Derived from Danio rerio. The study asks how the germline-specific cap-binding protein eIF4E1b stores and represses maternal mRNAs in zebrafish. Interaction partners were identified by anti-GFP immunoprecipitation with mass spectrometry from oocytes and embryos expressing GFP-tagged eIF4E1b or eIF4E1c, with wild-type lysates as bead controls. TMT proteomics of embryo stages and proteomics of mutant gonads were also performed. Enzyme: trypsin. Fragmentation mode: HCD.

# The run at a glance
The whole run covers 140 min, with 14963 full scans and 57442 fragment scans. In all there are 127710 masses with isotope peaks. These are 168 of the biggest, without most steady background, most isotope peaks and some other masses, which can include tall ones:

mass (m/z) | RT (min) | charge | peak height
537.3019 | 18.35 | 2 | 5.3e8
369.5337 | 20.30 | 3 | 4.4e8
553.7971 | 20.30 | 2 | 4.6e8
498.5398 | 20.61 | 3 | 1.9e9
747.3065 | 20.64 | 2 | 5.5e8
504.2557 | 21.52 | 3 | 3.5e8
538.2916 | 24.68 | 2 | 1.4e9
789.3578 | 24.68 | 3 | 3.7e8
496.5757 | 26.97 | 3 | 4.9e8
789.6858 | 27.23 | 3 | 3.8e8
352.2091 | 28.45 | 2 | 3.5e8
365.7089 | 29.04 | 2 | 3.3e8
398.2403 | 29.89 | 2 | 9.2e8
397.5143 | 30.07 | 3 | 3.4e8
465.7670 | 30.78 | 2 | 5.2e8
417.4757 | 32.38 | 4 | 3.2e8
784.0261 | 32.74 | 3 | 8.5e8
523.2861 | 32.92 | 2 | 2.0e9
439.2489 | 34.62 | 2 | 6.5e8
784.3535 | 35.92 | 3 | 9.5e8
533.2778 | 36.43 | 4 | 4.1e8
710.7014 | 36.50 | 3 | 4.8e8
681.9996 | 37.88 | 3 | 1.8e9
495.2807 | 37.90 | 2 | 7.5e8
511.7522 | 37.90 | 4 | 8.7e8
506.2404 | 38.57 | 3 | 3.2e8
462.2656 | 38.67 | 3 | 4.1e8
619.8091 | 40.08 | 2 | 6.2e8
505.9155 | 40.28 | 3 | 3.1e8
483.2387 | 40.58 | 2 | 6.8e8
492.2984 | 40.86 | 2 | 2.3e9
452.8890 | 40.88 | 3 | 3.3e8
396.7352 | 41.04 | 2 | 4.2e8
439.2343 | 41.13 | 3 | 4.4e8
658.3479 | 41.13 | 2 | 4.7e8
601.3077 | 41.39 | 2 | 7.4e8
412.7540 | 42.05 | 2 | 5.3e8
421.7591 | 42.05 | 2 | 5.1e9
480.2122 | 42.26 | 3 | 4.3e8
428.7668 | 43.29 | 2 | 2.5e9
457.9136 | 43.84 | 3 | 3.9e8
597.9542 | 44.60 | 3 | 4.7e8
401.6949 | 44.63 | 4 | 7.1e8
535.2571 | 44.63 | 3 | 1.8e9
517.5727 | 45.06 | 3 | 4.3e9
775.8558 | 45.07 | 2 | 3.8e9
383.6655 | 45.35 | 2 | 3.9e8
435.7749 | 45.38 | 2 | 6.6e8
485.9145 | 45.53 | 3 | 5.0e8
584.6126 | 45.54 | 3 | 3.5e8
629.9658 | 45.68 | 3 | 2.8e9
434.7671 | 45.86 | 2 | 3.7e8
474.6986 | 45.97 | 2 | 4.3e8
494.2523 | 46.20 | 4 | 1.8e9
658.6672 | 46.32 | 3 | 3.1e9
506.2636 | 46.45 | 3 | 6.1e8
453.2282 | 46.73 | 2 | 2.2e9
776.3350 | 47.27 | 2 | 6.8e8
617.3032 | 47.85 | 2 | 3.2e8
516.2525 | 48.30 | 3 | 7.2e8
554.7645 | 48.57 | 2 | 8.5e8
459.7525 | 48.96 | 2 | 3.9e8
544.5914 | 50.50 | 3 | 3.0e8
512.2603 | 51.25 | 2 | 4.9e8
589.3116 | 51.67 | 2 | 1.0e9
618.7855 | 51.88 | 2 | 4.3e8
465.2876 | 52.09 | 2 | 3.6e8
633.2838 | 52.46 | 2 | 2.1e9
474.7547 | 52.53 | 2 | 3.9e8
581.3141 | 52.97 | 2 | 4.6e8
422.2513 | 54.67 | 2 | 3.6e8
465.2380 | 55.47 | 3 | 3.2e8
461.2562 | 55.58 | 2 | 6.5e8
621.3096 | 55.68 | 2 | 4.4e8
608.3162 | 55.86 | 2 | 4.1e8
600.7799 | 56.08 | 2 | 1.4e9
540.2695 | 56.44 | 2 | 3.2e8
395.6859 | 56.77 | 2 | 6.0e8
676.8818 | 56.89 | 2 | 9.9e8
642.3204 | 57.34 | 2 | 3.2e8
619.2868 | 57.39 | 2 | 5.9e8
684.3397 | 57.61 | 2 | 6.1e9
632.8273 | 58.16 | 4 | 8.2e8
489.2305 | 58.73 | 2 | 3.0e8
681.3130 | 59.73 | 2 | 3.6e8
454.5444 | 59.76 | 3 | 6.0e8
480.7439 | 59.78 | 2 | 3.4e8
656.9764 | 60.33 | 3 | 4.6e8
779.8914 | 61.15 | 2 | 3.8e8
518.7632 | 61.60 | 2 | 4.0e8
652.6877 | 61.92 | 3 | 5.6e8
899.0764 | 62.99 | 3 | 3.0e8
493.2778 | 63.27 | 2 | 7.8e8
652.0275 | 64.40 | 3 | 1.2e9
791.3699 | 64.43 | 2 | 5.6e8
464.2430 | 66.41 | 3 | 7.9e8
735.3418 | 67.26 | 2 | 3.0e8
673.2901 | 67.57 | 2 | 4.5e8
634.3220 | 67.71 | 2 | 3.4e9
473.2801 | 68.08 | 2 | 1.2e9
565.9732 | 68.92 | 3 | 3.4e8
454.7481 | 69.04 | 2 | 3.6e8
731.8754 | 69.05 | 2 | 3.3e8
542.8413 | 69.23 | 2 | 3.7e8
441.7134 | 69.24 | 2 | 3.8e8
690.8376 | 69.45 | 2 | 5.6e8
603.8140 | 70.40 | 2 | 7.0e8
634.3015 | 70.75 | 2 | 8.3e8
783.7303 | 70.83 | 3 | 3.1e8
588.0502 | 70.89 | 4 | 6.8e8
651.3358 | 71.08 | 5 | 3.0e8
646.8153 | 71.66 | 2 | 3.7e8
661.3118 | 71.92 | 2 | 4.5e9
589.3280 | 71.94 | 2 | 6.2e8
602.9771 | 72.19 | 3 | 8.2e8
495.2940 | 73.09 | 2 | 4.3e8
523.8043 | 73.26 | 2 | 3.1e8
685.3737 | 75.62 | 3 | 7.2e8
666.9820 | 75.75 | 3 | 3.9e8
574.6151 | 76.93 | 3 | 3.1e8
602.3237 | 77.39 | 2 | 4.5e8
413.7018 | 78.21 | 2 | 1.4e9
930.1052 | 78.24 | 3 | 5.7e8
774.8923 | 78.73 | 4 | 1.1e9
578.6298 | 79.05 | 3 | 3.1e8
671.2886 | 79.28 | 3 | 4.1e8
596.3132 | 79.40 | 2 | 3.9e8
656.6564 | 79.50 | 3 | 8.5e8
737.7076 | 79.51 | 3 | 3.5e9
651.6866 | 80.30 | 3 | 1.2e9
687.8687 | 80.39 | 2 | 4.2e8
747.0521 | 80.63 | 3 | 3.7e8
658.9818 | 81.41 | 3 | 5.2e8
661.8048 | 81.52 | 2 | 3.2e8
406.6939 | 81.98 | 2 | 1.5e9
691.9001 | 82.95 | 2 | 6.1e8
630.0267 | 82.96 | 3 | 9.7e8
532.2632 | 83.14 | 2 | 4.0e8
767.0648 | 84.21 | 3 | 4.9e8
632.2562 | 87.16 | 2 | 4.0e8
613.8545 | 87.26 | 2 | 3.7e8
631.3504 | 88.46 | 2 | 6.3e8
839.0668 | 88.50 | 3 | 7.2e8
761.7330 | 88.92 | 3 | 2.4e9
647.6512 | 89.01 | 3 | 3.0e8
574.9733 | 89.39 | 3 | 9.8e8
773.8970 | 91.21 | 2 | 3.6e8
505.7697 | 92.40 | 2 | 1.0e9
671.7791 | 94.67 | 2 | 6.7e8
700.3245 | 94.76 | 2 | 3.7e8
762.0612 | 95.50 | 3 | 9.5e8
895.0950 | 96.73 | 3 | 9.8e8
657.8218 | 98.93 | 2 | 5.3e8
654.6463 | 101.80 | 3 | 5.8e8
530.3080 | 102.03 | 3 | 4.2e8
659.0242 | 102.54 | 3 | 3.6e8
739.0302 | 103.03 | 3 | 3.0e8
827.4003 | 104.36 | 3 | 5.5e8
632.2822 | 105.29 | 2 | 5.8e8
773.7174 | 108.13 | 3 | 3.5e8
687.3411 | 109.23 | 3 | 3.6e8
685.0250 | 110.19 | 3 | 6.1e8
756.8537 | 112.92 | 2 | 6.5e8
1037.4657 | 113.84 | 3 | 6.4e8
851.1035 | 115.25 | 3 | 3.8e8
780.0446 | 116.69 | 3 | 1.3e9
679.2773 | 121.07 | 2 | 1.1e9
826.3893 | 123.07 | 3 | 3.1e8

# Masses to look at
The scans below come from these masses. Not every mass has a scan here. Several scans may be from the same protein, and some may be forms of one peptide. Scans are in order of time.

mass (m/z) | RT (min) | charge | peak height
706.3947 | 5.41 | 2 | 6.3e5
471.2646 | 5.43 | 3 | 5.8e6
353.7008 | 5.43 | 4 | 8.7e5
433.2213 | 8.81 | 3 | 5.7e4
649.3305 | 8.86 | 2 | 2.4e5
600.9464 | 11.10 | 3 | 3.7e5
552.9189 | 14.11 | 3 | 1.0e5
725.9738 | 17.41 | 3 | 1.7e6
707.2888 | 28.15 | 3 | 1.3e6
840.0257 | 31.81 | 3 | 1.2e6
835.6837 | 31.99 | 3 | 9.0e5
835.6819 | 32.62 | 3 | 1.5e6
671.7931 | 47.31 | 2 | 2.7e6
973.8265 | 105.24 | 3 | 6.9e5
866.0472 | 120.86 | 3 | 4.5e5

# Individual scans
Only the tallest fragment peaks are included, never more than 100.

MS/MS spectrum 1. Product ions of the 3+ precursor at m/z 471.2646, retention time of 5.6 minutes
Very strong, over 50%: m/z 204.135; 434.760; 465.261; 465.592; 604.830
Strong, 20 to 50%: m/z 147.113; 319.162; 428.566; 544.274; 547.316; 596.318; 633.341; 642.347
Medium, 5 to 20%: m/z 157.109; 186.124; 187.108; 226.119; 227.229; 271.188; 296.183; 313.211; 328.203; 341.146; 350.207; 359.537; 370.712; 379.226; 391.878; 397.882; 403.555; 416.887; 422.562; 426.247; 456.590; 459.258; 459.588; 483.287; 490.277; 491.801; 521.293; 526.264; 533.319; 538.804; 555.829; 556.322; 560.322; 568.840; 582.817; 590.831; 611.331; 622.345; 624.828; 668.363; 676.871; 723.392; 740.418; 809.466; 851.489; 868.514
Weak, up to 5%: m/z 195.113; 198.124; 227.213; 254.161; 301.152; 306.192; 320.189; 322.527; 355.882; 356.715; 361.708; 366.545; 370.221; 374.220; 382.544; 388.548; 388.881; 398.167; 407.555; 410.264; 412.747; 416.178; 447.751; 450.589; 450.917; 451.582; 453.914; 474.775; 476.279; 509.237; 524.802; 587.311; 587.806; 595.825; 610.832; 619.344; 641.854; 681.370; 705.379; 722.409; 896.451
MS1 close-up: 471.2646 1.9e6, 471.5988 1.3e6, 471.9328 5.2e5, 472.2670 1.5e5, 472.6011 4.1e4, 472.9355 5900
Labelled peaks: y1 +K at 147.11; y2 +G at 204.14; y3 +D at 319.16; y5 +PQ at 544.27; b2 +RR at 313.21; b2^2 at 157.11; b3 +P at 410.26; b5^2 +QT at 320.19; b6 +T at 740.42; b6^2 at 370.71; b7 +K at 868.51; b7^2 at 434.76; b8^2 +P at 483.29; b9^2 +Q at 547.32; b10^2 +D at 604.83; b11^2 +G at 633.34; y2-18 at 186.12; y2-17 at 187.11; y3-18 at 301.15; y5-18 at 526.26; b2-17 at 296.18; b4-17 at 521.29; b5-17 at 622.35; b6-18 at 722.41; b6-17 at 723.39; b6-18^2 at 361.71; b7-17 at 851.49; b7-17^2 at 426.25; b8-17^2 at 474.78; b9-17^2 at 538.80; b10-18^2 at 595.83; b10-17^2 at 596.32; b11-17^2 at 624.83; parent-18^3 at 465.26; parent-17^3 at 465.59; internal PQ-28 at 198.12; internal PQ at 226.12; internal RP at 254.16; internal PQD at 341.15; internal PQDG at 398.17; internal QTTK at 459.26
Interpretation: RRPQTTKPQDGK
Certainty: very strong, 99%

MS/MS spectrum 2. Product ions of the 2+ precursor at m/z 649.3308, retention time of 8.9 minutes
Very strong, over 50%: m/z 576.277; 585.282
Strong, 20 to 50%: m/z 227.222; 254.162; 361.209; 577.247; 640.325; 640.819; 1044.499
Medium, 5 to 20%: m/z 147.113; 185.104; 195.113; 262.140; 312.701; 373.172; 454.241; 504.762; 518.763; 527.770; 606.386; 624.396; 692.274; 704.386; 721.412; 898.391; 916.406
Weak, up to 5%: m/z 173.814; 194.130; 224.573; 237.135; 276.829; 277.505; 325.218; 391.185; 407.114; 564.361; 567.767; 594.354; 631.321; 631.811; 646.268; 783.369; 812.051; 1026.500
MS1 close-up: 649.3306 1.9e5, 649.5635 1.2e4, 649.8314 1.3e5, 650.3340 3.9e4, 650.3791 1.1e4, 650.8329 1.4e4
Labelled peaks: y1 +K at 147.11; y2 +D at 262.14; y3 +E at 391.19; y5 +GE at 577.25; y6 +D at 692.27; y9 +PVR at 1044.50; b2 +PR at 254.16; b5 +PVR at 606.39; b6 +D at 721.41; b6^2 at 361.21; b8^2 +GE at 454.24; b9^2 +E at 518.76; b10^2 +D at 576.28; y3-18 at 373.17; b2-17 at 237.14; b6-17 at 704.39; b10-17^2 at 567.77; parent-18^2 at 640.33; parent-17^2 at 640.82
Interpretation: PRPVRDGEEDK
Certainty: very strong, 99%

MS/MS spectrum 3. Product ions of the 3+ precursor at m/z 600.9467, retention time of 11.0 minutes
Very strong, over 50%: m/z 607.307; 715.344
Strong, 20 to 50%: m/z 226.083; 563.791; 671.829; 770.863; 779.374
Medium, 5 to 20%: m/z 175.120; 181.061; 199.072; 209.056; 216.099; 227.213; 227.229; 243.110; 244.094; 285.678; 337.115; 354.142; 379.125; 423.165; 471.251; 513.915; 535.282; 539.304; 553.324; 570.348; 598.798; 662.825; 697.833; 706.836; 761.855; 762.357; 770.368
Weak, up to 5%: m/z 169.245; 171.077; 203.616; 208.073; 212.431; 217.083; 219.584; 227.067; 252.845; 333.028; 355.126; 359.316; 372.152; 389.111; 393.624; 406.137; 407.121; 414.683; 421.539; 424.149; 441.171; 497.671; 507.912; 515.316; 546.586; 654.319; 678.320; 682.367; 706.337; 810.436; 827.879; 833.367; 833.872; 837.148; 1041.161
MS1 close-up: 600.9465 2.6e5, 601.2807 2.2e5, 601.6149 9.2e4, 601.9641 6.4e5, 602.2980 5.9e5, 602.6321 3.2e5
Labelled peaks: y1 +R at 175.12; y4 +PR[Methyl]Q at 570.35; y4^2 at 285.68; y7^2 +NQE at 471.25; y8^2 +Q at 535.28; y9^2 +G at 563.79; y10^2 +S at 607.31; y11^2 +E at 671.83; y12^2 +S at 715.34; y13^2 +Q at 779.37; b2 +EN at 244.09; b3 +Q at 372.15; y4-17 at 553.32; y5-17 at 682.37; y10-17^2 at 598.80; y11-18^2 at 662.83; y12-18^2 at 706.34; y12-17^2 at 706.84; y13-18^2 at 770.37; y13-17^2 at 770.86; y14-17^2 at 827.88; b2-18 at 226.08; b2-17 at 227.07; b3-18 at 354.14; b3-17 at 355.13; b4-18 at 441.17; a2 at 216.10; internal SE-18 at 199.07; internal SE at 217.08; internal NQ at 243.11
Interpretation: ENQSESGQNQEPR[Methyl]QR
Certainty: strong, 85%
Other possibilities: something else (very weak, 15%)

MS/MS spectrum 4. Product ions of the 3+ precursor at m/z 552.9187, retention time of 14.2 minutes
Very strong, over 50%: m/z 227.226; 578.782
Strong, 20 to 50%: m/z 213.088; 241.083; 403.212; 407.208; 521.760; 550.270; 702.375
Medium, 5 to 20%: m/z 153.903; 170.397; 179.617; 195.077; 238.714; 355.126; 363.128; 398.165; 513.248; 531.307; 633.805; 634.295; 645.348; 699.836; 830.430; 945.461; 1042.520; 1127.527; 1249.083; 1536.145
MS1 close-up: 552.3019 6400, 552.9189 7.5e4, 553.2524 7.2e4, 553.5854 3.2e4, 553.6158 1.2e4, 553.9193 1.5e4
Labelled peaks: y3 +PMR at 403.21; y4 +K at 531.31; y5 +N at 645.35; y6 +G at 702.38; y7 +Q at 830.43; y8 +D at 945.46; y9 +P at 1042.52; y9^2 at 521.76; y10^2 +G at 550.27; y11^2 +G at 578.78; y13^2 +NQ at 699.84; y7-17^2 at 407.21; y9-17^2 at 513.25; y12-18^2 at 633.81; y12-17^2 at 634.30; b2-18 at 241.08; b3-18 at 355.13; internal PD at 213.09; internal GPDQ at 398.17
Interpretation: EENQGGPDQGNKPMR
Certainty: very strong, 99%

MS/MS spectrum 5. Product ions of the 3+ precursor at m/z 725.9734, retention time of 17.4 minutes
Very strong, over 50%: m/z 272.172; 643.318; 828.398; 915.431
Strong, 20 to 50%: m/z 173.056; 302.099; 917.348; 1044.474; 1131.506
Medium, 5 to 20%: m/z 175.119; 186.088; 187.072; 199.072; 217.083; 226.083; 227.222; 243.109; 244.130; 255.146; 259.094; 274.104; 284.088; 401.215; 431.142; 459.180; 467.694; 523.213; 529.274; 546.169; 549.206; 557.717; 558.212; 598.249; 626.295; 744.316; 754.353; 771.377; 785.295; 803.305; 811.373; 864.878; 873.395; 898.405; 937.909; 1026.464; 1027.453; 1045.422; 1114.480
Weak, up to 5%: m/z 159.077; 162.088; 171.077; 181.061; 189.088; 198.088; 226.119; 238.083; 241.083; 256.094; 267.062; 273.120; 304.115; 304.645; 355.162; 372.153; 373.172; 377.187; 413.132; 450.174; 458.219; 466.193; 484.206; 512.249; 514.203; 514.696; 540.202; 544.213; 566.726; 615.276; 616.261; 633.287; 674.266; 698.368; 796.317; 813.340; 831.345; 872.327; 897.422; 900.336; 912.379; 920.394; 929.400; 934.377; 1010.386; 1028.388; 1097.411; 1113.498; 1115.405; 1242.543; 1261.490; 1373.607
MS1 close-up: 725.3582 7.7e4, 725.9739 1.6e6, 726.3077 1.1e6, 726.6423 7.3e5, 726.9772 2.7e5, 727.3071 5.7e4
Labelled peaks: y1 +R at 175.12; y2 +P at 272.17; y3 +E at 401.22; y4 +Q at 529.27; y5 +N at 643.32; y6 +Q at 771.38; y7 +G at 828.40; y8 +S at 915.43; y8^2 at 458.22; y9 +E at 1044.47; y10 +S at 1131.51; y12 +NQ at 1373.61; y15^2 +DKE at 873.40; y16^2 +E at 937.91; b2 +DG at 173.06; b3 +E at 302.10; b4 +E at 431.14; b5 +D at 546.17; b6 +K at 674.27; b7 +E at 803.31; b8 +N at 917.35; b8^2 at 459.18; b9^2 +Q at 523.21; b10^2 +S at 566.73; b11 +E at 1261.49; y2-17 at 255.15; y4-17 at 512.25; y5-17 at 626.30; y6-17 at 754.35; y6-18^2 at 377.19; y7-17 at 811.37; y8-18 at 897.42; y8-17 at 898.41; y9-18 at 1026.46; y9-17 at 1027.45; y10-18 at 1113.50; y10-17 at 1114.48; y11-17 at 1242.54; y15-17^2 at 864.88; y16-17^2 at 929.40; b3-18 at 284.09; b4-18 at 413.13; b7-18 at 785.30; b8-18^2 at 450.17; b9-17 at 1028.39; b9-18^2 at 514.20; b9-17^2 at 514.70; b10-18^2 at 557.72; b10-17^2 at 558.21; a3 at 274.10; internal GE-28 at 159.08; internal GQ at 186.09; internal GE at 187.07; internal SE-28 at 189.09; internal SE-18 at 199.07; internal SE at 217.08; internal EE-18 at 241.08; internal NQ at 243.11; internal DK at 244.13; internal EE at 259.09; internal SGQ at 273.12; internal SES at 304.12; internal QEP at 355.16; internal ENQ at 372.15; internal EDK at 373.17
Interpretation: DGEEDKENQSESGQNQEPR
Certainty: very strong, 99%

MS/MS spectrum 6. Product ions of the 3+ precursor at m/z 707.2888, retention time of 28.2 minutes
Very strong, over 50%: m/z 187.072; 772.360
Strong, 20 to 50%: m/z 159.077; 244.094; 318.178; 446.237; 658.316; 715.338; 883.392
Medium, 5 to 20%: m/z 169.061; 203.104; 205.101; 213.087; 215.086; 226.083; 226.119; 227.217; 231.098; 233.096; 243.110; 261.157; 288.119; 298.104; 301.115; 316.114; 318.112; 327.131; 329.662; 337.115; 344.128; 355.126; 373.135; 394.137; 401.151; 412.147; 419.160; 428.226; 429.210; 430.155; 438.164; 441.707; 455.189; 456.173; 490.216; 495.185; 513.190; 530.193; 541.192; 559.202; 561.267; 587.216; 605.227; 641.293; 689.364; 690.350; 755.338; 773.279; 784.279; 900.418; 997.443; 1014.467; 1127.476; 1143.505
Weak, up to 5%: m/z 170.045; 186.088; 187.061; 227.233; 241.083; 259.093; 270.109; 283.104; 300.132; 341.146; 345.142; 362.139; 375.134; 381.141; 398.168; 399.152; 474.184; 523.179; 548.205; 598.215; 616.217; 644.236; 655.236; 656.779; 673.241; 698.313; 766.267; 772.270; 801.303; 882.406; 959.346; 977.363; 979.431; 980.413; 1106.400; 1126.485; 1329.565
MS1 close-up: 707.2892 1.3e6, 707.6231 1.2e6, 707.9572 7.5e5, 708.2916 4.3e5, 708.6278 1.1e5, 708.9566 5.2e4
Labelled peaks: y2 +NK at 261.16; y3 +G at 318.18; y4 +Q at 446.24; y5 +D at 561.27; y6 +P at 658.32; y6^2 at 329.66; y7 +G at 715.34; y8 +G at 772.36; y9 +Q at 900.42; y10 +N at 1014.47; y11 +E at 1143.51; y13 +GE at 1329.57; b2 +GE at 187.07; b3 +M at 318.11; b4 +T at 419.16; b5 +E at 548.21; b6 +G at 605.23; b10 at 977.36; b11 +E at 1106.40; y4-18 at 428.23; y4-17 at 429.21; y6-17 at 641.29; y7-17 at 698.31; y8-17 at 755.34; y9-18 at 882.41; y9-17 at 883.39; y9-18^2 at 441.71; y10-17 at 997.44; y11-17 at 1126.49; y13-17^2 at 656.78; b2-18 at 169.06; b4-18 at 401.15; b5-18 at 530.19; b6-18 at 587.22; b7-18 at 644.24; b8-18 at 773.28; b10-18 at 959.35; a2 at 159.08; internal QG at 186.09; internal TE-28 at 203.10; internal MT-28 at 205.10; internal PD at 213.09; internal MT-18 at 215.09; internal EN-18 at 226.08; internal TE at 231.10; internal MT at 233.10; internal EE-18 at 241.08; internal NQ at 243.11; internal EN at 244.09; internal EE at 259.09; internal GPD at 270.11; internal TEG at 288.12; internal EGE-18 at 298.10; internal NQG at 300.13; internal DQG at 301.12; internal EGE at 316.11; internal GGPD at 327.13; internal PDQ at 341.15; internal EMT-18 at 344.13; internal TEGG at 345.14; internal EEN-18 at 355.13; internal EMT at 362.14; internal EEN at 373.14; internal GPDQ at 398.17; internal GEEN at 430.16
Interpretation: GEMTEGGEGEENQGGPDQGNK
Certainty: very strong, 99%

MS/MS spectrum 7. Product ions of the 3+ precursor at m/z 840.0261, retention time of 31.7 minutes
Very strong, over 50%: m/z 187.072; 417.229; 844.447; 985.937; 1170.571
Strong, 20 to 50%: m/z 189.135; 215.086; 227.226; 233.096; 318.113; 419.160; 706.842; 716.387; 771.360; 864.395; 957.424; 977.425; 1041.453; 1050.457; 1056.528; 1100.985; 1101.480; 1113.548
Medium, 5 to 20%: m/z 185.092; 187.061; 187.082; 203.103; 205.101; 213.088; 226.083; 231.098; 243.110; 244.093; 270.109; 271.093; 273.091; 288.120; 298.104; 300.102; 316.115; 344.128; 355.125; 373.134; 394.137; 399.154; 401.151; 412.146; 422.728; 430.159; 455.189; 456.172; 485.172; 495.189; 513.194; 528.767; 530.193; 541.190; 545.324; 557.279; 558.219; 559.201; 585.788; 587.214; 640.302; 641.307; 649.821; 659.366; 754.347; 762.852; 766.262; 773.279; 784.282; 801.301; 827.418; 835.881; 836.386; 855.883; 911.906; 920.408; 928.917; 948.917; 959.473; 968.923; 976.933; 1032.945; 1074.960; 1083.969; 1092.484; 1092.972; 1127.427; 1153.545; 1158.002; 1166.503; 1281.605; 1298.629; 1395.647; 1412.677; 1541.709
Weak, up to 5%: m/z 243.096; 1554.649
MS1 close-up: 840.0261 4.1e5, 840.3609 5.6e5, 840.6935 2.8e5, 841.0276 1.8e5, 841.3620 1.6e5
Compared with scan 6, the neutral mass is about 398.21 Da heavier. Recurring here: scan 6's b2, b3 and b4. Moved by the same mass: that scan's y2 to 659.37 (y5 here), y3 to 716.39 (y6 here), y4 to 844.45 (y7 here), y5 to 959.47 (y8 here), y6 to 1056.53 (y9 here).
Labelled peaks: y1 +R[Methyl] at 189.14; y3 +PM at 417.23; y4 +K at 545.32; y5 +N at 659.37; y6 +G at 716.39; y7 +Q at 844.45; y7^2 at 422.73; y8 +D at 959.47; y9 +P at 1056.53; y9^2 at 528.77; y10 +G at 1113.55; y10^2 at 557.28; y11 +G at 1170.57; y11^2 at 585.79; y12 +Q at 1298.63; y12^2 at 649.82; y13 +N at 1412.68; y13^2 at 706.84; y14 +E at 1541.71; y14^2 at 771.36; y15^2 +E at 835.88; y16^2 +G at 864.40; y17^2 +E at 928.92; y18^2 +G at 957.42; y19^2 +G at 985.94; y20^2 +E at 1050.46; y21^2 +T at 1100.99; y22^2 +M at 1166.50; b2 +GE at 187.07; b3 +M at 318.11; b4 +T at 419.16; y7-17 at 827.42; y11-17 at 1153.55; y12-17 at 1281.61; y12-17^2 at 641.31; y13-17 at 1395.65; y14-17^2 at 762.85; y16-17^2 at 855.88; y17-17^2 at 920.41; y18-17^2 at 948.92; y19-18^2 at 976.93; y19-17^2 at 977.43; y20-18^2 at 1041.45; b3-18 at 300.10; b4-18 at 401.15; b5-18 at 530.19; b6-18 at 587.21; b8-18 at 773.28; internal PD-28 at 185.09; internal TE-28 at 203.10; internal MT-28 at 205.10; internal PD at 213.09; internal MT-18 at 215.09; internal EN-18 at 226.08; internal TE at 231.10; internal MT at 233.10; internal NQ at 243.11; internal EN at 244.09; internal GPD at 270.11; internal TEG at 288.12; internal EGE-18 at 298.10; internal EGE at 316.12; internal EEN-18 at 355.13; internal EEN at 373.13; internal GEEN at 430.16; internal PDQGNK at 640.30; y15^2 iso1 at 836.39; y21^2 iso1 at 1101.48
Interpretation: GEMTEGGEGEENQGGPDQGNKPMR[Methyl]
Certainty: strong, 90%

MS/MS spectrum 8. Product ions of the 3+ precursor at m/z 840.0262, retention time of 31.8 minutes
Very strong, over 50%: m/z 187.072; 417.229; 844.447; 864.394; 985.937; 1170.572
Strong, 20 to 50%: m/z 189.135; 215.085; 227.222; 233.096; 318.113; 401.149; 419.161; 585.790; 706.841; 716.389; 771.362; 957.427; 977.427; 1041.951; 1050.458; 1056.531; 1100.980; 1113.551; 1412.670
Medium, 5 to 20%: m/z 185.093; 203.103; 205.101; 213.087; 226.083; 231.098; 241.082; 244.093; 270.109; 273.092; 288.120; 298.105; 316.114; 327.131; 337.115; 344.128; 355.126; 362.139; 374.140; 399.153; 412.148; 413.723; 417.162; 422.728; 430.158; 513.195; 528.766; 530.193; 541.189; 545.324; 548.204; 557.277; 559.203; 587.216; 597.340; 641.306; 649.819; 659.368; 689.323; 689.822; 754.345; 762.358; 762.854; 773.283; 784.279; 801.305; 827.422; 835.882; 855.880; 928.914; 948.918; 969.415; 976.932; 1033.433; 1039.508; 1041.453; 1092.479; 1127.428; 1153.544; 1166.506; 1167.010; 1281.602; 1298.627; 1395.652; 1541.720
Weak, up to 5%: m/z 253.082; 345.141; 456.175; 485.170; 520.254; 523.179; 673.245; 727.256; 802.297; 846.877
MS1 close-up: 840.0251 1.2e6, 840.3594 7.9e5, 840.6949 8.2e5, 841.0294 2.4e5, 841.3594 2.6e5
Same precursor as scan 7 and at about the same time. The peaks in common include that scan's y15^2, y16^2, y17^2, y18^2, y19^2, y20^2, y21^2 and y22^2.
Labelled peaks: y1 +R[Methyl] at 189.14; y3 +PM at 417.23; y4 +K at 545.32; y5 +N at 659.37; y6 +G at 716.39; y7 +Q at 844.45; y7^2 at 422.73; y9 +PD at 1056.53; y9^2 at 528.77; y10 +G at 1113.55; y10^2 at 557.28; y11 +G at 1170.57; y11^2 at 585.79; y12 +Q at 1298.63; y12^2 at 649.82; y13 +N at 1412.67; y13^2 at 706.84; y14 +E at 1541.72; y14^2 at 771.36; y15^2 +E at 835.88; y16^2 +G at 864.39; y17^2 +E at 928.91; y18^2 +G at 957.43; y19^2 +G at 985.94; y20^2 +E at 1050.46; y21^2 +T at 1100.98; y22^2 +M at 1166.51; b2 +GE at 187.07; b3 +M at 318.11; b4 +T at 419.16; b5 +E at 548.20; y7-17 at 827.42; y9-17 at 1039.51; y9-17^2 at 520.25; y11-17 at 1153.54; y12-17 at 1281.60; y12-17^2 at 641.31; y13-17 at 1395.65; y14-18^2 at 762.36; y14-17^2 at 762.85; y16-17^2 at 855.88; y18-17^2 at 948.92; y19-18^2 at 976.93; y19-17^2 at 977.43; y20-18^2 at 1041.45; y20-17^2 at 1041.95; y21-17^2 at 1092.48; b4-18 at 401.15; b5-18 at 530.19; b6-18 at 587.22; b8-18 at 773.28; internal PD-28 at 185.09; internal TE-28 at 203.10; internal MT-28 at 205.10; internal PD at 213.09; internal MT-18 at 215.09; internal EN-18 at 226.08; internal TE at 231.10; internal MT at 233.10; internal EN at 244.09; internal GPD at 270.11; internal TEG at 288.12; internal EGE-18 at 298.11; internal EGE at 316.11; internal GGPD at 327.13; internal EMT-18 at 344.13; internal TEGG at 345.14; internal EMT at 362.14; internal GEEN at 430.16; y22^2 iso1 at 1167.01
Interpretation: GEMTEGGEGEENQGGPDQGNKPMR[Methyl]
Certainty: strong, 90%

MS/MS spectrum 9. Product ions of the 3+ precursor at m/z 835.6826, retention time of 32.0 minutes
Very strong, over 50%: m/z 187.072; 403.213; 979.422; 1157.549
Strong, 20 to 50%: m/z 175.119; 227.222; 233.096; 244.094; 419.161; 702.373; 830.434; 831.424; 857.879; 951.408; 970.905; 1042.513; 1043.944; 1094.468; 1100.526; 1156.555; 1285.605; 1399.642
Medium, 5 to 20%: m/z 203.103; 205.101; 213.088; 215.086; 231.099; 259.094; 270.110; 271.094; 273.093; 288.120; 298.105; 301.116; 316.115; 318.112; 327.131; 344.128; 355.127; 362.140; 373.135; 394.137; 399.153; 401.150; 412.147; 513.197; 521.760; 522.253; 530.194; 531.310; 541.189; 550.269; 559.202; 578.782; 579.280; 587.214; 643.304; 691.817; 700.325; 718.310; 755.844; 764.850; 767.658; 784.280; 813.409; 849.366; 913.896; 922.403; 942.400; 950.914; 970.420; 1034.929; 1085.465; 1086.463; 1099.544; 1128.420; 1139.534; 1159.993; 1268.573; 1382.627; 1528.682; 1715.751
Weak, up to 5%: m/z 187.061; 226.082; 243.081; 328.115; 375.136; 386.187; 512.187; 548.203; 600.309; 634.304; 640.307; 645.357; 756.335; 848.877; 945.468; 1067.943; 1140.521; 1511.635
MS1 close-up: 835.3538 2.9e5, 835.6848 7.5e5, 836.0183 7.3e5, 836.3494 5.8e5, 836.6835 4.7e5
Compared with scan 7, the neutral mass is about 13.03 Da lighter. Recurring here: that scan's b2, b3 and b4. Shifted by that mass, divided by the ion's charge: that scan's y12 to 1285.61, y12^2 to 643.30, y13 to 1399.64, y13^2 to 700.33, y14 to 1528.68.
Labelled peaks: y1 +R at 175.12; y3 +PM at 403.21; y4 +K at 531.31; y5 +N at 645.36; y6 +G at 702.37; y7 +Q at 830.43; y8 +D at 945.47; y9 +P at 1042.51; y9^2 at 521.76; y10 +G at 1099.54; y10^2 at 550.27; y11 +G at 1156.56; y11^2 at 578.78; y12 +Q[Deamidated] at 1285.61; y12^2 at 643.30; y13 +N at 1399.64; y13^2 at 700.33; y14 +E at 1528.68; y14^2 at 764.85; y16^2 +GE at 857.88; y17^2 +E at 922.40; y18^2 +G at 950.91; y19^2 +G at 979.42; y20^2 +E at 1043.94; y21^2 +T at 1094.47; y22^2 +M at 1159.99; b2 +GE at 187.07; b3 +M at 318.11; b4 +T at 419.16; b5 +E at 548.20; y3-17 at 386.19; y7-17 at 813.41; y11-17 at 1139.53; y12-17 at 1268.57; y12-18^2 at 634.30; y13-17 at 1382.63; y13-17^2 at 691.82; y14-18^2 at 755.84; y14-17^2 at 756.34; y16-18^2 at 848.88; y16-17^2 at 849.37; y18-17^2 at 942.40; y19-18^2 at 970.42; y19-17^2 at 970.91; y20-18^2 at 1034.93; y21-18^2 at 1085.47; b4-18 at 401.15; b5-18 at 530.19; b6-18 at 587.21; internal TE-28 at 203.10; internal MT-28 at 205.10; internal PD at 213.09; internal MT-18 at 215.09; internal EN-18 at 226.08; internal TE at 231.10; internal MT at 233.10; internal EN at 244.09; internal EE at 259.09; internal GPD at 270.11; internal TEG at 288.12; internal EGE-18 at 298.11; internal NQ[Deamidated]G at 301.12; internal EGE at 316.12; internal GGPD at 327.13; internal EMT-18 at 344.13; internal EEN-18 at 355.13; internal EMT at 362.14; internal EEN at 373.14; internal PDQGNK at 640.31; y11^2 iso1 at 579.28; y18^2 iso1 at 951.41; y11 iso1 at 1157.55
Interpretation: GEMTEGGEGEENQ[Deamidated]GGPDQGNKPMR
Certainty: strong, 95%

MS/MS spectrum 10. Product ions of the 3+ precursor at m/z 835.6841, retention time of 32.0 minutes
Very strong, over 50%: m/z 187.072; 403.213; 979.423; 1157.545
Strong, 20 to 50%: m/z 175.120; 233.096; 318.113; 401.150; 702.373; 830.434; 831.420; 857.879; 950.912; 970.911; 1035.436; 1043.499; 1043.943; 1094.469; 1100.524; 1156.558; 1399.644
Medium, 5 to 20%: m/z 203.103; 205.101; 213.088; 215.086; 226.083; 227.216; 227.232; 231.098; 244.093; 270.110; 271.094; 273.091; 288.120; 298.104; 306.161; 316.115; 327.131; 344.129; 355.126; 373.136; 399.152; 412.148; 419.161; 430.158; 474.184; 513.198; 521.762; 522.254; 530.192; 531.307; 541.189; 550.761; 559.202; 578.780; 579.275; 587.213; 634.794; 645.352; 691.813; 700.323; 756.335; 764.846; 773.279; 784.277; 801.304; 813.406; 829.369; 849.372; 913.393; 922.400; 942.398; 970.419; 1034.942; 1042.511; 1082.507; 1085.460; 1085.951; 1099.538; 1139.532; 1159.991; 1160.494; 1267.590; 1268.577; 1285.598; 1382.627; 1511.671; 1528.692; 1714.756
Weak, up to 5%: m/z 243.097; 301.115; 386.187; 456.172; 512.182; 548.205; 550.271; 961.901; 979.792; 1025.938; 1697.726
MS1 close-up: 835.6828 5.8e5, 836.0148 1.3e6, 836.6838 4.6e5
The same precursor as scan 9 and at about the same time. Recurring here: that scan's y14^2, y16^2, y17^2, y18^2, y19^2, y20^2, y21^2 and y22^2.
Labelled peaks: y1 +R at 175.12; y2 +M at 306.16; y3 +P at 403.21; y4 +K at 531.31; y5 +N at 645.35; y6 +G at 702.37; y7 +Q at 830.43; y9 +PD at 1042.51; y9^2 at 521.76; y10 +G at 1099.54; y10^2 at 550.27; y11 +G at 1156.56; y11^2 at 578.78; y12 +Q[Deamidated] at 1285.60; y13 +N at 1399.64; y13^2 at 700.32; y14 +E at 1528.69; y14^2 at 764.85; y15^2 +E at 829.37; y16 +G at 1714.76; y16^2 at 857.88; y17^2 +E at 922.40; y18^2 +G at 950.91; y19^2 +G at 979.42; y20^2 +E at 1043.94; y21^2 +T at 1094.47; y22^2 +M at 1159.99; b2 +GE at 187.07; b3 +M at 318.11; b4 +T at 419.16; b5 +E at 548.21; y3-17 at 386.19; y7-17 at 813.41; y10-17 at 1082.51; y11-17 at 1139.53; y12-18 at 1267.59; y12-17 at 1268.58; y12-17^2 at 634.79; y13-17 at 1382.63; y13-17^2 at 691.81; y14-17 at 1511.67; y14-17^2 at 756.34; y16-17 at 1697.73; y16-17^2 at 849.37; y17-18^2 at 913.39; y18-17^2 at 942.40; y19-18^2 at 970.42; y19-17^2 at 970.91; y20-18^2 at 1034.94; y20-17^2 at 1035.44; y21-18^2 at 1085.46; y21-17^2 at 1085.95; b4-18 at 401.15; b5-18 at 530.19; b6-18 at 587.21; b8-18 at 773.28; internal TE-28 at 203.10; internal MT-28 at 205.10; internal PD at 213.09; internal MT-18 at 215.09; internal EN-18 at 226.08; internal TE at 231.10; internal MT at 233.10; internal EN at 244.09; internal GPD at 270.11; internal TEG at 288.12; internal EGE-18 at 298.10; internal NQ[Deamidated]G at 301.12; internal EGE at 316.12; internal GGPD at 327.13; internal EEN-18 at 355.13; internal EEN at 373.14; internal GEEN at 430.16; y22^2 iso1 at 1160.49
Interpretation: GEMTEGGEGEENQ[Deamidated]GGPDQGNKPMR
Certainty: weak, 50%
Other possibilities: GEMTEGGEGEENQGGPDQ[Deamidated]GNKPMR (very weak, 35%); GEMTEGGEGEEN[Deamidated]QGGPDQGNKPMR (very weak, 5%)

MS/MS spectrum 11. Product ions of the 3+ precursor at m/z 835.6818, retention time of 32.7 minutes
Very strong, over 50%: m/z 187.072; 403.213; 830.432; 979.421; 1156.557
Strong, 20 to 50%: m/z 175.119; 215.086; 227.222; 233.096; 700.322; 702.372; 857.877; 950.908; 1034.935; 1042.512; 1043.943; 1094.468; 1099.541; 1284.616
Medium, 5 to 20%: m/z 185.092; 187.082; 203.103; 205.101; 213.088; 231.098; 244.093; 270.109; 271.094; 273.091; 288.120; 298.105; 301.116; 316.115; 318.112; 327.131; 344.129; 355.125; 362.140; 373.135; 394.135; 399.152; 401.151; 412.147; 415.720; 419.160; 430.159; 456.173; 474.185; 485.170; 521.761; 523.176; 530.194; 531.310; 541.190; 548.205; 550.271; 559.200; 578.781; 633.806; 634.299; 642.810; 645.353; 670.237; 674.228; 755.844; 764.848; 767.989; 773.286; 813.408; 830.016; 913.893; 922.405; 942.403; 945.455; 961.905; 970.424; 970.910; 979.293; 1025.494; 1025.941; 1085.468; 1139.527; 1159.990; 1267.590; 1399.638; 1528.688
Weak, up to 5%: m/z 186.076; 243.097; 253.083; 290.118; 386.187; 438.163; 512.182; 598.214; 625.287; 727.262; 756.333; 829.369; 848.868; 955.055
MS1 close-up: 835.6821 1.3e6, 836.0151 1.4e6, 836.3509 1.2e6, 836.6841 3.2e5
The same precursor as scan 9. A modification may sit on another residue here, which would move the fragments between the two sites. Shared peaks include scan 9's y14^2, y16^2, y17^2, y18^2, y19^2, y20^2, y21^2 and y22^2.
Labelled peaks: y1 +R at 175.12; y3 +PM at 403.21; y4 +K at 531.31; y5 +N at 645.35; y6 +G at 702.37; y7 +Q at 830.43; y7^2 at 415.72; y8 +D at 945.46; y9 +P at 1042.51; y9^2 at 521.76; y10 +G at 1099.54; y10^2 at 550.27; y11 +G at 1156.56; y11^2 at 578.78; y12 +Q at 1284.62; y12^2 at 642.81; y13 +N[Deamidated] at 1399.64; y13^2 at 700.32; y14 +E at 1528.69; y14^2 at 764.85; y15^2 +E at 829.37; y16^2 +G at 857.88; y17^2 +E at 922.41; y18^2 +G at 950.91; y19^2 +G at 979.42; y20^2 +E at 1043.94; y21^2 +T at 1094.47; y22^2 +M at 1159.99; b2 +GE at 187.07; b3 +M at 318.11; b4 +T at 419.16; b5 +E at 548.21; y3-17 at 386.19; y7-17 at 813.41; y9-17 at 1025.49; y11-17 at 1139.53; y12-17 at 1267.59; y12-18^2 at 633.81; y12-17^2 at 634.30; y14-18^2 at 755.84; y14-17^2 at 756.33; y16-18^2 at 848.87; y17-17^2 at 913.89; y18-17^2 at 942.40; y19-18^2 at 970.42; y19-17^2 at 970.91; y20-18^2 at 1034.94; y21-18^2 at 1085.47; b4-18 at 401.15; b5-18 at 530.19; b8-18 at 773.29; a3 at 290.12; internal PD-28 at 185.09; internal TE-28 at 203.10; internal MT-28 at 205.10; internal PD at 213.09; internal MT-18 at 215.09; internal TE at 231.10; internal MT at 233.10; internal N[Deamidated]Q at 244.09; internal GPD at 270.11; internal TEG at 288.12; internal EGE-18 at 298.11; internal N[Deamidated]QG at 301.12; internal EGE at 316.12; internal GGPD at 327.13; internal EMT-18 at 344.13; internal EN[Deamidated]Q-18 at 355.13; internal EMT at 362.14; internal EN[Deamidated]Q at 373.14; internal EN[Deamidated]QG at 430.16
Interpretation: GEMTEGGEGEEN[Deamidated]QGGPDQGNKPMR
Certainty: very strong, 99%

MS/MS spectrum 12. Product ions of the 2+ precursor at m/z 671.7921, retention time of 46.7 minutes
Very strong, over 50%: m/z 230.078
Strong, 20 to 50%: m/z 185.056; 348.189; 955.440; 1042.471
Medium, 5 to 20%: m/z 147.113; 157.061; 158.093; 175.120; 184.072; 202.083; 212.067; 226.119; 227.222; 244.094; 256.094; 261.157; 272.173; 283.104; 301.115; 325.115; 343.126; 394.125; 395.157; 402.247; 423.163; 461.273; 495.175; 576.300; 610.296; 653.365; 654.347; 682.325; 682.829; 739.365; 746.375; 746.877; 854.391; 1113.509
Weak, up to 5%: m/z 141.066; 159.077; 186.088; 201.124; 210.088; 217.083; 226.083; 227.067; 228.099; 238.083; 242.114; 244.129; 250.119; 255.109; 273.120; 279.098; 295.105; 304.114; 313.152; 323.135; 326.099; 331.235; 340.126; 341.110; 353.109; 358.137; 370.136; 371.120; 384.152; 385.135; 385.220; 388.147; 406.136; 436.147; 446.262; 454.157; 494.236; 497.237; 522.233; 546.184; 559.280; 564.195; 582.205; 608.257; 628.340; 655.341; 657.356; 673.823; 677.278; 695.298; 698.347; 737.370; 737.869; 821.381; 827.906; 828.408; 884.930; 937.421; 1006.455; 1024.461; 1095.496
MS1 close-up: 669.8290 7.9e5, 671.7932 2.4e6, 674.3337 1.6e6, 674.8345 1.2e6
Labelled peaks: no ion series assigned
Interpretation: unknown

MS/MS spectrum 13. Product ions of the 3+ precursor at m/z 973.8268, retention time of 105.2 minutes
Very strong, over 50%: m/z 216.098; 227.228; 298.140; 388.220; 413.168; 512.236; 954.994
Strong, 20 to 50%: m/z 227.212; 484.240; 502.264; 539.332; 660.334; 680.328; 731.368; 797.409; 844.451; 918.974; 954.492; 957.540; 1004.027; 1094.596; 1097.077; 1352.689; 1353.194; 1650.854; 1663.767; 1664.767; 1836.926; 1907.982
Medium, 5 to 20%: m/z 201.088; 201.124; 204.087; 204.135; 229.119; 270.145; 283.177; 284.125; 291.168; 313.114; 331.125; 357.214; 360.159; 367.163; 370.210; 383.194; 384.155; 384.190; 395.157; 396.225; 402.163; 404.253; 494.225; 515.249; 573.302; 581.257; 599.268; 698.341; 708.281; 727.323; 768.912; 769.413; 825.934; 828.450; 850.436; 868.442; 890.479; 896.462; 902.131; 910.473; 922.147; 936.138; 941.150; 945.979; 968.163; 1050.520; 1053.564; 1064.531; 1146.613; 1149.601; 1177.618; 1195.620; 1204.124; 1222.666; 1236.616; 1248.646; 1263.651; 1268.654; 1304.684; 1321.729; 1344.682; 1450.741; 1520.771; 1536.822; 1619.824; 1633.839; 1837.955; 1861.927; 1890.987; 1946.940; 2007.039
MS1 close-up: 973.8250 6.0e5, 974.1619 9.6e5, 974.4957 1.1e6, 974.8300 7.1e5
Labelled peaks: y2 +GK at 204.14; y3 +S at 291.17; y4 +P at 388.22; y5 +N at 502.26; y6 +A at 573.30; y7 +S at 660.33; y8 +A at 731.37; y9 +L at 844.45; y10 +I at 957.54; y11 +H at 1094.60; y12 +Q at 1222.67; y13 +V at 1321.73; y15 +SQ at 1536.82; y15^2 at 768.91; y16 +N at 1650.85; y16^2 at 825.93; y17 +W at 1836.93; y17^2 at 918.97; y18 +A at 1907.98; y18^2 at 954.49; y19 +V at 2007.04; y19^2 at 1004.03; y20^2 +V at 1053.56; y21^2 +S at 1097.08; y22^2 +V at 1146.61; y23^2 +D at 1204.12; y24^2 +E at 1268.65; y26^2 +PA at 1352.69; y26^3 at 902.13; b2 +SQ at 216.10; b4 +PA at 384.19; b7 +EDV at 727.32; y4-18 at 370.21; y16-17 at 1633.84; y18-17^2 at 945.98; y23-17^2 at 1195.62; b4-17 at 367.16; parent-17^3 at 968.16; internal AE at 201.09; internal PAE at 298.14; internal SVVA at 357.21; internal PAED at 413.17; internal PAEDV at 512.24; internal PAEDVS at 599.27; y15^2 iso1 at 769.41; y18^2 iso1 at 954.99; y26^2 iso1 at 1353.19
Interpretation: SQPAEDVSVVAWNSQVQHILASANPSGK
Certainty: very strong, 99%

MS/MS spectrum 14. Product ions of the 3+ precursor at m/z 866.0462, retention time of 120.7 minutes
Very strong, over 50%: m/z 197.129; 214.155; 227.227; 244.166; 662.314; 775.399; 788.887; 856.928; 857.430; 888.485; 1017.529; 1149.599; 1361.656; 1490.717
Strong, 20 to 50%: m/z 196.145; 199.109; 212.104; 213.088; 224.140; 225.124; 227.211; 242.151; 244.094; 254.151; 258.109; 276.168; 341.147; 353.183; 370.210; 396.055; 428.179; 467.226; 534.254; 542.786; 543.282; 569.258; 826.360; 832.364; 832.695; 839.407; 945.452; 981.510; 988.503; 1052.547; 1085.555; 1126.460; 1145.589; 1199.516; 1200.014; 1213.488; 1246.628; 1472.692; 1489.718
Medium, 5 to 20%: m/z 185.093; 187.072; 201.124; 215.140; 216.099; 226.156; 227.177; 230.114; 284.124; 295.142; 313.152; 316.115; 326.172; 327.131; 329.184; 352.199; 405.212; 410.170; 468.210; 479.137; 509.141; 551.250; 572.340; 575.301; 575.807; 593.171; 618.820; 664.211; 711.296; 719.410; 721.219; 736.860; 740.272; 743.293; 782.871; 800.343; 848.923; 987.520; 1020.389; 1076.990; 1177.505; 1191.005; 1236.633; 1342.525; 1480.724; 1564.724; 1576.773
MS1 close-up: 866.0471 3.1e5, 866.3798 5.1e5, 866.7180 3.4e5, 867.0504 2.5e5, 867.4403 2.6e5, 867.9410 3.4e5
Labelled peaks: y2 +PK at 244.17; y5 +SQL at 572.34; y6 +F at 719.41; y8 +DF at 981.51; y9 +A at 1052.55; y10 +P at 1149.60; y10^2 at 575.30; y11 +S at 1236.63; y11^2 at 618.82; y15 at 1576.77; y15^2 at 788.89; b2 +AD at 187.07; b3 +E at 316.12; b6 +C[+45.9877]AG at 593.17; b7 +A at 664.21; b11 at 1020.39; y2-18 at 226.16; y10^2 iso1 at 575.81
Interpretation: ADEC[+45.9877]AGAADGLPGGESPADFFSQLPK
Certainty: strong, 90%

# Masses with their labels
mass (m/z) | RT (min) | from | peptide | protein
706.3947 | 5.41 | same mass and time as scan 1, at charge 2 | RRPQTTKPQDGK | ybx1
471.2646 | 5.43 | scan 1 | RRPQTTKPQDGK | ybx1
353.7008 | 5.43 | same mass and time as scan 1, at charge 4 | RRPQTTKPQDGK | ybx1
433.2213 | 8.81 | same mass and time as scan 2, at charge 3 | PRPVRDGEEDK | ybx1
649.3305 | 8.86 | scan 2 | PRPVRDGEEDK | ybx1
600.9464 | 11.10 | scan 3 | ENQSESGQNQEPR[Methyl]QR | ybx1
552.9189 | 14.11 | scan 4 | EENQGGPDQGNKPMR | ybx1
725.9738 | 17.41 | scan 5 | DGEEDKENQSESGQNQEPR | ybx1
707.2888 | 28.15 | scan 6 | GEMTEGGEGEENQGGPDQGNK | ybx1
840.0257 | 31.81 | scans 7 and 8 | GEMTEGGEGEENQGGPDQGNKPMR[Methyl] | ybx1
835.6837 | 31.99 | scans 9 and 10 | GEMTEGGEGEENQ[Deamidated]GGPDQGNKPMR | ybx1
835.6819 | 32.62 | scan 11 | GEMTEGGEGEEN[Deamidated]QGGPDQGNKPMR | ybx1
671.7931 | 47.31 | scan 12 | unlabelled | -
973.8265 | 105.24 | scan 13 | SQPAEDVSVVAWNSQVQHILASANPSGK | sec31b
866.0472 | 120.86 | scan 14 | ADEC[+45.9877]AGAADGLPGGESPADFFSQLPK | sec31b

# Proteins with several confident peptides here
- Scans 1, 2, 3, 4, 5, 6, 7, 8, 9, 10 and 11: 7 peptides of Y-box-binding protein 1 (ybx1, B5DE31). These scans cover residues 201-224, 240-265 and 276-287 of its 310 residues.
- Scans 13 and 14: 2 peptides of Protein transport protein Sec31A isoform X2 (sec31b, A0ACD6B5G1). These scans cover residues 164-191 and 534-559 of its 1171 residues.